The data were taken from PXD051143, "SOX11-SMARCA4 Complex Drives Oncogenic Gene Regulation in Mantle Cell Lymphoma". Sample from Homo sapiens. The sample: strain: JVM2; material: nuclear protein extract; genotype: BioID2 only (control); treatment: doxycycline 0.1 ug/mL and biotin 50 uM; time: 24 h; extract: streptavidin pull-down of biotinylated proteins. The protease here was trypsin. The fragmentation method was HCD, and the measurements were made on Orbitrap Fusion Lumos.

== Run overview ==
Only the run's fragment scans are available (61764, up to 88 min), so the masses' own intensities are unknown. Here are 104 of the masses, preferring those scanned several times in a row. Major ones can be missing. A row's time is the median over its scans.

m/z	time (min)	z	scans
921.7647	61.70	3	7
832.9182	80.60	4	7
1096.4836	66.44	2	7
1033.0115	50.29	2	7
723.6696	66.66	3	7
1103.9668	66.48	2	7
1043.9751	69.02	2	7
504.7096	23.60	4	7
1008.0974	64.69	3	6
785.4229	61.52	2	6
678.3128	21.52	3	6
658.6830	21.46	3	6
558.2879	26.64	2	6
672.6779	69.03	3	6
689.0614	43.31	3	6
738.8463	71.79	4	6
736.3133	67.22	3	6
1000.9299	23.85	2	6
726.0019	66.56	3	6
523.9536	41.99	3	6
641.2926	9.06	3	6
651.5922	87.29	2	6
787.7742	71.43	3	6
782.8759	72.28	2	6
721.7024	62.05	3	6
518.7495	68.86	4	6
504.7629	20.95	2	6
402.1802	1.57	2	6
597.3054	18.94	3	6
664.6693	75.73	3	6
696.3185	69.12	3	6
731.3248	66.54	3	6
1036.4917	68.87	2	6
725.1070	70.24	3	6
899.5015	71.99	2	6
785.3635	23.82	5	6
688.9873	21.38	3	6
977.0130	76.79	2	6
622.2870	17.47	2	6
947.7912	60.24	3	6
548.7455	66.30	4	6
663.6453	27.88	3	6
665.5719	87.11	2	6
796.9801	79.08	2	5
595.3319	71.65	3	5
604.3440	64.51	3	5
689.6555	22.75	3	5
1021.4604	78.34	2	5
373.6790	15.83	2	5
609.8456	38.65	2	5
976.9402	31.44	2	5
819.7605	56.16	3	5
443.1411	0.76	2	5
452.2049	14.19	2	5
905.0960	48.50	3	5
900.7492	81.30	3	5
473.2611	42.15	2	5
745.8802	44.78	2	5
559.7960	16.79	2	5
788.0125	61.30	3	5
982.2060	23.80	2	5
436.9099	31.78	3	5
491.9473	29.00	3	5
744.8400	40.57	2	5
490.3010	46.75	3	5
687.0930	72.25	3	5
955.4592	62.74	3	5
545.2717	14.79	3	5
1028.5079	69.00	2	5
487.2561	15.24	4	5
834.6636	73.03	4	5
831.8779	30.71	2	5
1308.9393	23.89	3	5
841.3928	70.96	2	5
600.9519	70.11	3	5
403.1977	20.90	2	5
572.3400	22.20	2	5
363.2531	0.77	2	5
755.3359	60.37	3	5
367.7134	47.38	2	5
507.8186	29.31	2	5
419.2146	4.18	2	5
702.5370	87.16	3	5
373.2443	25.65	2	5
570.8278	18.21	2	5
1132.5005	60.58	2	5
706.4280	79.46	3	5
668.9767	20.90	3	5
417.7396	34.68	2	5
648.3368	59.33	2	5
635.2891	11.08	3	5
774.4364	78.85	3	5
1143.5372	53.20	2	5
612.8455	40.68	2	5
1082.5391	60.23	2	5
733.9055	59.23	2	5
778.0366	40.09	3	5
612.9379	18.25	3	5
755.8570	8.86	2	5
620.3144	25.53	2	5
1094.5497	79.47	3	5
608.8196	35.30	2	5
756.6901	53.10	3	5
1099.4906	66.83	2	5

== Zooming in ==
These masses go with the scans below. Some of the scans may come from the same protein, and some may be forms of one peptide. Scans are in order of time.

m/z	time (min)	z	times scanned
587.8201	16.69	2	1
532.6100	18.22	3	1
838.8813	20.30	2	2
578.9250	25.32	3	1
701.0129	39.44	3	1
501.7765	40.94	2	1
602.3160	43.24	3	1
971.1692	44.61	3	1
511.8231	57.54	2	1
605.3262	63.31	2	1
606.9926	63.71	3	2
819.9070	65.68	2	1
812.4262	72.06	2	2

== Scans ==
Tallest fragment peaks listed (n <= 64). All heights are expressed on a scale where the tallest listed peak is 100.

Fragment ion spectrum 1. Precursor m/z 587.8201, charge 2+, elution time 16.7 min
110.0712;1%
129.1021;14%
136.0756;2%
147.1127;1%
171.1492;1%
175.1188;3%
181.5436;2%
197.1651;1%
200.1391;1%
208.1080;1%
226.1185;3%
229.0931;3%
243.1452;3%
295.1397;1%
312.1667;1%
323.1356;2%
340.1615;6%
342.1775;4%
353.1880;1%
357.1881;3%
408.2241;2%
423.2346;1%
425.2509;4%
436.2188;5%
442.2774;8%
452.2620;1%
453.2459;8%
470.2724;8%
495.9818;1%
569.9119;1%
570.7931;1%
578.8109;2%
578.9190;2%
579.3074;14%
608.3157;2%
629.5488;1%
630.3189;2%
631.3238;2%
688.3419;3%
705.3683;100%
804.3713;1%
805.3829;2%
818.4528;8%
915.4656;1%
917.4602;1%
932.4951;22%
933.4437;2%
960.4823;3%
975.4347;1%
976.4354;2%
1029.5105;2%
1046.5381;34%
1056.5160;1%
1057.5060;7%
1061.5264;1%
Possible peptides:
1) KNNIPANFTR 99%
Assigned peaks: {"175.12": "y1", "226.12": "b2-17", "229.09": "internal-NN", "243.15": "b2", "340.16": "b3-17", "342.18": "internal-NNI", "353.19": "y6^2", "357.19": "b3", "423.23": "y3", "442.28": "a4", "452.26": "b4-18", "453.25": "b4-17", "470.27": "b4", "578.81": "precursor-18^2", "579.31": "precursor-17^2", "608.32": "y5", "688.34": "y6-17", "705.37": "y6", "818.45": "y7", "915.47": "y8-17", "932.50": "y8", "1029.51": "y9-17", "1046.54": "y9"}

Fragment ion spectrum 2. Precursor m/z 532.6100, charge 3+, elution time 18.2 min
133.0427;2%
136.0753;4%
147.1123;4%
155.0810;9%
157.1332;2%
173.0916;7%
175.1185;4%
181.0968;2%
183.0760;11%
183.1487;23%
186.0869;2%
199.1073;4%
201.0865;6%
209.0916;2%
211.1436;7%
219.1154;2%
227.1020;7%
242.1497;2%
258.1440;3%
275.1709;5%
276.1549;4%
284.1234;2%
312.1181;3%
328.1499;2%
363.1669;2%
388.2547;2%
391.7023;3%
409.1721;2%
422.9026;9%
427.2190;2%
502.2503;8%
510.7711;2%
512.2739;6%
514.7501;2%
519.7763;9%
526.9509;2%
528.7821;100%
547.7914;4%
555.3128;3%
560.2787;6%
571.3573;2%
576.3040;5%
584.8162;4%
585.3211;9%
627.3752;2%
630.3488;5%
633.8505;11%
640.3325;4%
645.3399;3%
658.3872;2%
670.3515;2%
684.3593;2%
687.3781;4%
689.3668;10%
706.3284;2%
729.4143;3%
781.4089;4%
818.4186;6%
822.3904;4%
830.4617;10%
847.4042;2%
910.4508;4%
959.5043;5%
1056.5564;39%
Possible peptides:
1) EAEPIPETVKPEEK 99%
Assigned peaks: {"147.11": "y1", "173.09": "a2", "183.08": "b2-18", "183.15": "internal-PI-28", "199.11": "internal-EP-28", "201.09": "b2", "209.09": "internal-EP-18", "211.14": "internal-PI", "227.10": "internal-EP", "258.14": "y2-18", "276.15": "y2", "312.12": "b3-18", "328.15": "internal-PET", "409.17": "b4-18", "422.90": "y11^3", "427.22": "internal-PETV", "502.25": "y4", "519.78": "y9-18^2", "528.78": "y9^2", "547.79": "b10^2", "555.31": "internal-PETVK", "585.32": "y10^2", "630.35": "y5", "633.85": "y11^2", "689.37": "y12-18^2", "729.41": "y6", "830.46": "y7", "959.50": "y8", "1056.56": "y9"}

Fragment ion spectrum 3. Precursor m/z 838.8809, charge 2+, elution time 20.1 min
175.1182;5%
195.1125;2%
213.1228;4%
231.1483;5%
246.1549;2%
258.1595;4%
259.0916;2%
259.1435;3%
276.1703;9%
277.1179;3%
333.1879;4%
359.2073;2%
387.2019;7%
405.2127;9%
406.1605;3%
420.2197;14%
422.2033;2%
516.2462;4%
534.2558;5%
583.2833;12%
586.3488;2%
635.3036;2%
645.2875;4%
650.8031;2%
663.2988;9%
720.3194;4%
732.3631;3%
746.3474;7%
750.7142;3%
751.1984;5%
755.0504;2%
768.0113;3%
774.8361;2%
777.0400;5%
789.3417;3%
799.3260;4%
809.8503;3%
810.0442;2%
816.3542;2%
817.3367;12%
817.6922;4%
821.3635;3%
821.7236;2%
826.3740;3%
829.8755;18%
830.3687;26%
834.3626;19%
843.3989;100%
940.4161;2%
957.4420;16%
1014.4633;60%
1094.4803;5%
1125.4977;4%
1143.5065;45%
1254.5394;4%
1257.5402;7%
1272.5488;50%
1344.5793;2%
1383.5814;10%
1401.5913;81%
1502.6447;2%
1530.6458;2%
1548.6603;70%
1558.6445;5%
Possible peptides:
1) KFEEEGNPYYSSAR 99%
Assigned peaks: {"175.12": "y1", "246.15": "y2", "258.16": "b2-18", "259.09": "internal-EE", "259.14": "b2-17", "276.17": "b2", "277.12": "internal-FE", "333.19": "y3", "387.20": "b3-18", "405.21": "b3", "406.16": "internal-FEE", "420.22": "y4", "422.20": "y7^2", "516.25": "b4-18", "534.26": "b4", "583.28": "y5", "635.30": "a5", "645.29": "b5-18", "663.30": "b5", "720.32": "b6", "746.35": "y6", "774.84": "y13^2", "816.35": "b7-18", "817.34": "b7-17", "826.37": "y7-17", "829.88": "precursor-18^2", "830.37": "precursor-17^2", "834.36": "b7", "843.40": "y7", "940.42": "y8-17", "957.44": "y8", "1014.46": "y9", "1094.48": "b9", "1125.50": "y10-18", "1143.51": "y10", "1254.54": "y11-18", "1257.54": "b10", "1272.55": "y11", "1344.58": "b11", "1383.58": "y12-18", "1401.59": "y12", "1502.64": "b13", "1530.65": "y13-18", "1548.66": "y13"}

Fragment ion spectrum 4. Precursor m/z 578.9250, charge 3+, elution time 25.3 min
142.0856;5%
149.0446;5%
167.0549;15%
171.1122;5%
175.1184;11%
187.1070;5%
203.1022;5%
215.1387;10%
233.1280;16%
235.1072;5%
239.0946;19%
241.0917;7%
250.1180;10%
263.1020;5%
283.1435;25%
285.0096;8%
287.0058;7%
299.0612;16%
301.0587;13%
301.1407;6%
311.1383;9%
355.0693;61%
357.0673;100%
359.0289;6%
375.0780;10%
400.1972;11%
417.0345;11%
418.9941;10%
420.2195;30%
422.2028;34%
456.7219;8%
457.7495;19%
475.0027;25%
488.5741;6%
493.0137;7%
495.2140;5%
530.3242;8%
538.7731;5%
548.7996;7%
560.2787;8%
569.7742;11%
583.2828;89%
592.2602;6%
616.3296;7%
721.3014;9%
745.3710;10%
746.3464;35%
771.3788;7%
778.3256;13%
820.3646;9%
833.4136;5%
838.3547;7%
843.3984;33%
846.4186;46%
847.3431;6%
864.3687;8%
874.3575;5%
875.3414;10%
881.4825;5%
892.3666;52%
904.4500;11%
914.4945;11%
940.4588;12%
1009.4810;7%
Relative to scan 3, the neutral mass is about 58.01 Da heavier. Recurring here: scan 3's y1, y4, y5, y6, y7 and y7^2. Shifted by that mass: that scan's b4 to 592.26, b5 to 721.30, b6 to 778.33, b7 to 892.37.
Possible peptides:
1) K(cm)FEEEGNPYYSSAR 75%
2) none of these 25%
Assigned peaks: {"175.12": "y1", "420.22": "y4", "422.20": "y7^2", "495.21": "b8^2", "583.28": "y5", "592.26": "b4", "721.30": "b5", "746.35": "y6", "778.33": "b6", "843.40": "y7", "864.37": "a7", "874.36": "b7-18", "875.34": "b7-17", "892.37": "b7"}

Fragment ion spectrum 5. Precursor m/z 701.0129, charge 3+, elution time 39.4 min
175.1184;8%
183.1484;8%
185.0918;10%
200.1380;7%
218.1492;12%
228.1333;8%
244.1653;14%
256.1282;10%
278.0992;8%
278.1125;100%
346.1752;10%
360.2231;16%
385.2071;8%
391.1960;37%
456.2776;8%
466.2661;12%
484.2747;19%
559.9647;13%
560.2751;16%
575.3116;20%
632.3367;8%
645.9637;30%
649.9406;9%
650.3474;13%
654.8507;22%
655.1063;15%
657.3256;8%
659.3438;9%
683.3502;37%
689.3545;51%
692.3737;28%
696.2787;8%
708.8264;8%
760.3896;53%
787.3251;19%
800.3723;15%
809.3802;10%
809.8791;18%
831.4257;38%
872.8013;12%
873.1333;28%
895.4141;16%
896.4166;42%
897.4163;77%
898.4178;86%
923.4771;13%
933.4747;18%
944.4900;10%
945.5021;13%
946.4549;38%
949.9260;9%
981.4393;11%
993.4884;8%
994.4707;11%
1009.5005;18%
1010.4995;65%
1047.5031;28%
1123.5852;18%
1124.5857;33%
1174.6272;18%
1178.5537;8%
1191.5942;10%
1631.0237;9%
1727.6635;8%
Possible peptides:
1) VSSPLPSPSAMTDAANSQAAAK 90%
Assigned peaks: {"200.14": "y2-18", "218.15": "y2", "256.13": "b3-18", "360.22": "y4", "385.21": "internal-SSPL", "456.28": "a5", "466.27": "b5-18", "484.27": "b5", "575.31": "y6", "650.35": "b7-18", "689.35": "y7", "708.83": "y15-17^2", "760.39": "y8", "800.37": "y17-18^2", "809.38": "y17^2", "809.88": "y17^2 13C", "831.43": "y9", "923.48": "b10", "946.45": "y10", "1047.50": "y11"}

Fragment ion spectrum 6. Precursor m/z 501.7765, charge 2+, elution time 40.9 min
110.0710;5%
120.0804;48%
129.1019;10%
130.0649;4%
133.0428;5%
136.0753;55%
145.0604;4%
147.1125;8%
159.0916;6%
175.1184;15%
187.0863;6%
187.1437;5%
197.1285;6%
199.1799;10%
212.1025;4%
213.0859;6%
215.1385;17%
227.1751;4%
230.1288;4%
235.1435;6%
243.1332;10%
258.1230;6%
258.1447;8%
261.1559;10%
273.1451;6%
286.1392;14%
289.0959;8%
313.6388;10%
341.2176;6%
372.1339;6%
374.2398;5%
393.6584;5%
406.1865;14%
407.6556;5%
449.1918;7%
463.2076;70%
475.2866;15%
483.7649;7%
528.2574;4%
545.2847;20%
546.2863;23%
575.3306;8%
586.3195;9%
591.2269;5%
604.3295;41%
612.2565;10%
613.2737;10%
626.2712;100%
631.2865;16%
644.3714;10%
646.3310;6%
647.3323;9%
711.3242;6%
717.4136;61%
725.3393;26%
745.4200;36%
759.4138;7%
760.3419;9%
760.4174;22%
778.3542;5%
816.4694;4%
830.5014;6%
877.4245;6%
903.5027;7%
Possible peptides:
1) GDILETLNK 99%
Assigned peaks: {"129.10": "y1-18", "145.06": "a2", "147.11": "y1", "258.14": "a3", "261.16": "y2", "286.14": "b3", "374.24": "y3", "475.29": "y4", "586.32": "y5-18", "604.33": "y5", "717.41": "y6", "830.50": "y7"}

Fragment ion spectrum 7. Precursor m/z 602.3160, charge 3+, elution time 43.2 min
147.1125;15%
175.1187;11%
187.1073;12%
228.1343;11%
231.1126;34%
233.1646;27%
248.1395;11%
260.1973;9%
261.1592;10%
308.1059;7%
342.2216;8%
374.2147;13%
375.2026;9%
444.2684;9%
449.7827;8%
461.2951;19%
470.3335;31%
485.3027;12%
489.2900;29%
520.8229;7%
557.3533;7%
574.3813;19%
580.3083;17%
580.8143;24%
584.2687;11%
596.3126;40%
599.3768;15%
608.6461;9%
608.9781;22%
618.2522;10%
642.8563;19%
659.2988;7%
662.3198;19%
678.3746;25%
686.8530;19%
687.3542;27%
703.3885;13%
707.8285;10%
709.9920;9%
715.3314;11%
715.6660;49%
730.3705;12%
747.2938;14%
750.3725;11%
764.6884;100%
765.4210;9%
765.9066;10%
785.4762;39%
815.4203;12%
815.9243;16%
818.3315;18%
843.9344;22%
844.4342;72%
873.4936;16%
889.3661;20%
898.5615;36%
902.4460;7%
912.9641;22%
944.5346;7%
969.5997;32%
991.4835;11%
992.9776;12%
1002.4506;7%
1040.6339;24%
Possible peptides:
1) QFSSADEAALK(cm)EPIIK 75%
2) none of these 25%
Assigned peaks: {"147.11": "y1", "248.14": "a2", "260.20": "y2", "449.78": "y7^2", "470.33": "y4", "485.30": "y8^2", "520.82": "y9^2", "596.31": "precursor-18^3", "599.38": "y5", "618.25": "b6-18", "642.86": "y11^2", "659.30": "b12-18^2", "678.37": "y12^2", "707.83": "b13-18^2", "747.29": "b7-18", "785.48": "y6", "818.33": "b8-18", "889.37": "b9-18", "898.56": "y7", "969.60": "y8", "1002.45": "b10-18", "1040.63": "y9"}

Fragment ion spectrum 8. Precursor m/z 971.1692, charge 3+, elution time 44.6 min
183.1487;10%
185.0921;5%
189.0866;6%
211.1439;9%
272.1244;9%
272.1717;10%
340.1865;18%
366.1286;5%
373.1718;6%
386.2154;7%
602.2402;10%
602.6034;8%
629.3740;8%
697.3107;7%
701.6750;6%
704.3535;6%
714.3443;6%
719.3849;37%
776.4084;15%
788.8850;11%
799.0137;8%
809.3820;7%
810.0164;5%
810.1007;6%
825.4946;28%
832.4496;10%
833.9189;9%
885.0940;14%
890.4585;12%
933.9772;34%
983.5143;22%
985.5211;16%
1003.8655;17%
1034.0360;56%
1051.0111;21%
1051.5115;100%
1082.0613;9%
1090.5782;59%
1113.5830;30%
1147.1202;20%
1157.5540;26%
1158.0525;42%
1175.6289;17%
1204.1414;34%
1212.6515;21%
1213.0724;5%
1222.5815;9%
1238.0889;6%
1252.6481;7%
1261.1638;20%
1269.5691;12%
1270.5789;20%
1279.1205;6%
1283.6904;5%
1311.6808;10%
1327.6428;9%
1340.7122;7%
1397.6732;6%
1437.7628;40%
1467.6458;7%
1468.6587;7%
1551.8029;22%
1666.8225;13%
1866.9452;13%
Possible peptides:
1) TSTTNGGILTVSIDNPGAVQC(cam)PVTQKPR 99%
Assigned peaks: {"189.09": "b2", "272.12": "b3-18", "272.17": "y2", "373.17": "b4-18", "602.24": "b7-17", "629.37": "y5", "714.34": "b8-18", "719.38": "y13^2", "776.41": "y14^2", "825.49": "y7", "833.92": "y15^2", "890.46": "y16^2", "933.98": "y17^2", "983.51": "y18^2", "985.52": "y8", "1034.04": "y19^2", "1082.06": "y20-17^2", "1090.58": "y20^2", "1113.58": "y9", "1147.12": "y21^2", "1175.63": "y22^2", "1204.14": "y23^2", "1212.65": "y10", "1252.65": "y24-17^2", "1261.16": "y24^2", "1283.69": "y11", "1311.68": "y25^2", "1340.71": "y12", "1437.76": "y13", "1551.80": "y14", "1666.82": "y15", "1866.95": "y17"}

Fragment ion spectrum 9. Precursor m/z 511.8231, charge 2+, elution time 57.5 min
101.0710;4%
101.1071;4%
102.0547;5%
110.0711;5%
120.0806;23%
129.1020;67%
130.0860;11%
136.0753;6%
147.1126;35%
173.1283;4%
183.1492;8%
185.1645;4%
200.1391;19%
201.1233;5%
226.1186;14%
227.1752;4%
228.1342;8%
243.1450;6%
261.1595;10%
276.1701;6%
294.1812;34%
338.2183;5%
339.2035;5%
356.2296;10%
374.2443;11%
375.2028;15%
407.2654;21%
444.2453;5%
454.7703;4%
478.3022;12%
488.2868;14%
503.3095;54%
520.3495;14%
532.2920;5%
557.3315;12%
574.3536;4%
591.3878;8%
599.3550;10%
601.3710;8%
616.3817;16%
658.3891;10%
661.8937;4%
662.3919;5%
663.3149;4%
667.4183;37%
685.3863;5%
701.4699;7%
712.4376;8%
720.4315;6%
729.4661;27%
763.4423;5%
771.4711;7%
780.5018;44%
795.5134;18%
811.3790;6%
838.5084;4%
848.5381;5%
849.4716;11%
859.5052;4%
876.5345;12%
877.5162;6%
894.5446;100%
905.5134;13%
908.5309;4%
Possible peptides:
1) KNIFLLFK 99%
Assigned peaks: {"101.11": "a1", "120.08": "imm(F)", "129.10": "y1-18", "130.09": "y1-17", "147.11": "y1", "200.14": "internal-NI-28", "226.12": "b2-17", "227.18": "internal-LL", "228.13": "internal-NI", "243.15": "b2", "261.16": "internal-IF", "276.17": "y2-18", "294.18": "y2", "338.22": "b3-18", "339.20": "b3-17", "356.23": "b3", "374.24": "internal-IFL", "375.20": "internal-NIF", "407.27": "y3", "488.29": "internal-NIFL", "503.31": "precursor-17^2", "520.35": "y4", "599.36": "b5-17", "616.38": "b5", "667.42": "y5", "701.47": "a6", "712.44": "b6-17", "729.47": "b6", "780.50": "y6", "848.54": "a7", "859.51": "b7-17", "876.53": "b7", "877.52": "y7-17", "894.54": "y7"}
Apparently also in the isolation window: KVESLQEEIAFLK, charge 3, m/z 511.96; its peaks: b4 444.25, y4 478.30, b5 557.33, y5 591.39, b6 685.39, y6 720.43, y7 849.47

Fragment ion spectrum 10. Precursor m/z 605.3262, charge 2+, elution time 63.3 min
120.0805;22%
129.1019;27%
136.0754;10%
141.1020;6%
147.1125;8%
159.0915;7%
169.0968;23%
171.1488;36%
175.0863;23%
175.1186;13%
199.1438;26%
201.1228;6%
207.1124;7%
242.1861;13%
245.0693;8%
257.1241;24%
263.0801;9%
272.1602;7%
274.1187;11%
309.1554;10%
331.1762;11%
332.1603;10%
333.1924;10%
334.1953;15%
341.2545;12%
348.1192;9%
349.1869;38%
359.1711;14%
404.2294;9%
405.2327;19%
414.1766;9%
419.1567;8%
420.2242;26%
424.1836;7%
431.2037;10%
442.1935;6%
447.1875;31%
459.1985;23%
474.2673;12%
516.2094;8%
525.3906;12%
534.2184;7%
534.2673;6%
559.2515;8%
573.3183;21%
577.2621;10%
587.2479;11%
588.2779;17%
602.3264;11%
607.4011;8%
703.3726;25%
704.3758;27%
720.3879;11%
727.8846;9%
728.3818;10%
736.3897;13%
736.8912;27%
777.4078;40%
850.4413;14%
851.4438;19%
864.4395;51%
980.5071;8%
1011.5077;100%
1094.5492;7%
Possible peptides:
1) VVFSGFGPIMR 99%
Assigned peaks: {"120.08": "imm(F)", "171.15": "a2", "175.12": "y1", "199.14": "b2", "359.17": "internal-GFGP", "573.32": "y5", "720.39": "y6", "777.41": "y7", "864.44": "y8", "1011.51": "y9"}
Apparently also in the isolation window: LKVPPAINQFTQALDR, charge 3, m/z 604.34; its peaks: b2 242.19, b3 341.25, y4 474.27, y5 602.33, y6 703.37, y7 850.44

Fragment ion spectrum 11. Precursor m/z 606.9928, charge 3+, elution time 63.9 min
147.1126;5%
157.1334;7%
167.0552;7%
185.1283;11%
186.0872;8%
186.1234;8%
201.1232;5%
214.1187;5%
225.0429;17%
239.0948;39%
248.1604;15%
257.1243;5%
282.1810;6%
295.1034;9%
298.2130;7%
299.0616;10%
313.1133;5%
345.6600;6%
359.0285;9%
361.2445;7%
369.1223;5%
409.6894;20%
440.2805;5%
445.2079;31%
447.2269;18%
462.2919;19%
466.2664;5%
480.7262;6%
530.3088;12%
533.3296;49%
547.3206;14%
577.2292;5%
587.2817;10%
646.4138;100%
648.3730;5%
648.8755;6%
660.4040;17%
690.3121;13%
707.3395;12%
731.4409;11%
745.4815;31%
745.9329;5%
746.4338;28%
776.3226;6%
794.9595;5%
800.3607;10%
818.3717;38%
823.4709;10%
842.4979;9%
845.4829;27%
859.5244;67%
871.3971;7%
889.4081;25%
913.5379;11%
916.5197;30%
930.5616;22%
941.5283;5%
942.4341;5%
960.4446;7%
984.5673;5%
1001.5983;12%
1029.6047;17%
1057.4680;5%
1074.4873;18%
Possible peptides:
1) ISVM(ox)GGEQAANVLATITK 99%
Assigned peaks: {"147.11": "y1", "157.13": "internal-LA-28", "185.13": "internal-LA", "186.09": "internal-AN", "186.12": "internal-NV-28", "201.12": "b2", "214.12": "internal-NV", "248.16": "y2", "257.12": "internal-AAN", "282.18": "b3-18", "361.24": "y3", "447.23": "b4", "462.29": "y4", "533.33": "y5", "646.41": "y6", "690.31": "b7", "745.48": "y7", "800.36": "b8-18", "818.37": "b8", "842.50": "y8-17", "859.52": "y8", "871.40": "b9-18", "889.41": "b9", "913.54": "y9-17", "930.56": "y9", "942.43": "b10-18", "960.44": "b10", "984.57": "y10-17", "1001.60": "y10", "1057.47": "b11-17", "1074.49": "b11"}

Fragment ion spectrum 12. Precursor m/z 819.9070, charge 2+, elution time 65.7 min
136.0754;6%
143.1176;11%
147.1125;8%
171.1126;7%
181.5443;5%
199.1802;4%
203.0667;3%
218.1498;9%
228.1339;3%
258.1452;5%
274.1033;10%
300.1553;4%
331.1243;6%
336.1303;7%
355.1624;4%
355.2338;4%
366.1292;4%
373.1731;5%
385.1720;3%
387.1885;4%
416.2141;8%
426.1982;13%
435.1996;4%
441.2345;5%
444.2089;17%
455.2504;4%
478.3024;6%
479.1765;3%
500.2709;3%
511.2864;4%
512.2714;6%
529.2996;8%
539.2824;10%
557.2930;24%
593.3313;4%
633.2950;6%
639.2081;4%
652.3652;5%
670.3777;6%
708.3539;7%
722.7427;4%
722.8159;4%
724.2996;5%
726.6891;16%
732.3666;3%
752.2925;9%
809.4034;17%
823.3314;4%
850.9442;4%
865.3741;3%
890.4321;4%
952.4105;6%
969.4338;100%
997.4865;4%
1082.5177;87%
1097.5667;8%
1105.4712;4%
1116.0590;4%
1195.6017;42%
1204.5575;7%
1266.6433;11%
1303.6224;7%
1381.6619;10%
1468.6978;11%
Possible peptides:
1) GLSDALIC(cam)TDDFIAK 99%
Assigned peaks: {"143.12": "a2", "147.11": "y1", "171.11": "b2", "203.07": "internal-SD", "218.15": "y2", "258.15": "b3", "274.10": "internal-SDA", "300.16": "internal-DAL", "355.16": "b4-18", "373.17": "b4", "387.19": "internal-LSDA", "416.21": "a5", "426.20": "b5-18", "444.21": "b5", "478.30": "y4", "479.18": "internal-TDDF", "529.30": "a6", "539.28": "b6-18", "557.29": "b6", "593.33": "y5", "652.37": "b7-18", "670.38": "b7", "708.35": "y6", "809.40": "y7", "952.41": "y8-17", "969.43": "y8", "1082.52": "y9", "1195.60": "y10", "1266.64": "y11", "1381.66": "y12", "1468.70": "y13"}

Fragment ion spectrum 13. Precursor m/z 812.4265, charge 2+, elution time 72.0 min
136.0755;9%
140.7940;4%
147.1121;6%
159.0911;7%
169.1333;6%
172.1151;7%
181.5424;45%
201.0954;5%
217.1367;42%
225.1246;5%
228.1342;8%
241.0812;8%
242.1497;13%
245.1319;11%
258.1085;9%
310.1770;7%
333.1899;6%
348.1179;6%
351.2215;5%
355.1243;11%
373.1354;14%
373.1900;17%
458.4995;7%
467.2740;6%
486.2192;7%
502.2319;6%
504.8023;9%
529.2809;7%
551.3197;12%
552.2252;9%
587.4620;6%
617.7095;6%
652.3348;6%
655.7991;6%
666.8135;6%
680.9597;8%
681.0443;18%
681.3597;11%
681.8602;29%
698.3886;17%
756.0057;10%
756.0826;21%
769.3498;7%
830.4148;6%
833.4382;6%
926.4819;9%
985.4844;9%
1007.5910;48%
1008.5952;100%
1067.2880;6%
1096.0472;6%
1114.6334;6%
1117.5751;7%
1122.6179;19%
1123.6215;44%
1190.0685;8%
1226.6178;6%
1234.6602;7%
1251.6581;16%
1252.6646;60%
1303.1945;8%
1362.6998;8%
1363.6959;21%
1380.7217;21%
Possible peptides:
1) MLQEDPVLFQLYK 99%
Assigned peaks: {"136.08": "imm(Y)", "147.11": "y1", "217.14": "a2", "245.13": "b2", "310.18": "y2", "355.12": "internal-QED-18", "373.14": "internal-QED", "373.19": "b3", "486.22": "internal-LQED", "502.23": "b4", "551.32": "y4", "681.36": "y5-17", "698.39": "y5", "1007.59": "y8", "1122.62": "y9", "1251.66": "y10", "1362.70": "y11-17"}

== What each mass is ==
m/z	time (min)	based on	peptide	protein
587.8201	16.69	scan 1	KNNIPANFTR	FYTTD1
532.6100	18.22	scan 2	EAEPIPETVKPEEK	MED6
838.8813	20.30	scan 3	KFEEEGNPYYSSAR	MCCC2
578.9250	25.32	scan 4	K(cm)FEEEGNPYYSSAR (uncertain)	MCCC2, if the peptide is right
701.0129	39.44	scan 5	VSSPLPSPSAMTDAANSQAAAK	GATAD2B
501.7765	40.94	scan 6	GDILETLNK	MIDEAS
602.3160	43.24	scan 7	QFSSADEAALK(cm)EPIIK (uncertain)	MCCC2, if the peptide is right
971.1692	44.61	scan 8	TSTTNGGILTVSIDNPGAVQC(cam)PVTQKPR	FYTTD1
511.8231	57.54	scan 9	KNIFLLFK	ADAR
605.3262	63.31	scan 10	VVFSGFGPIMR	MLLT6
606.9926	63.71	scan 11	ISVM(ox)GGEQAANVLATITK	MCCC2
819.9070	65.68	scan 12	GLSDALIC(cam)TDDFIAK	MED1
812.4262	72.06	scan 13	MLQEDPVLFQLYK	GTF2H1

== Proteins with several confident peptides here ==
- Scans 1 and 8: 2 peptides of UAP56-interacting factor (FYTTD1, Q96QD9). These scans cover residues 166-175 and 222-249 of its 318 residues.
- Scans 3 and 11: 2 peptides of Methylcrotonoyl-CoA carboxylase beta chain, mitochondrial (MCCC2, Q9HCC0). These scans cover residues 470-487 and 512-525 of its 563 residues. Scans 4 and 7 may belong here too.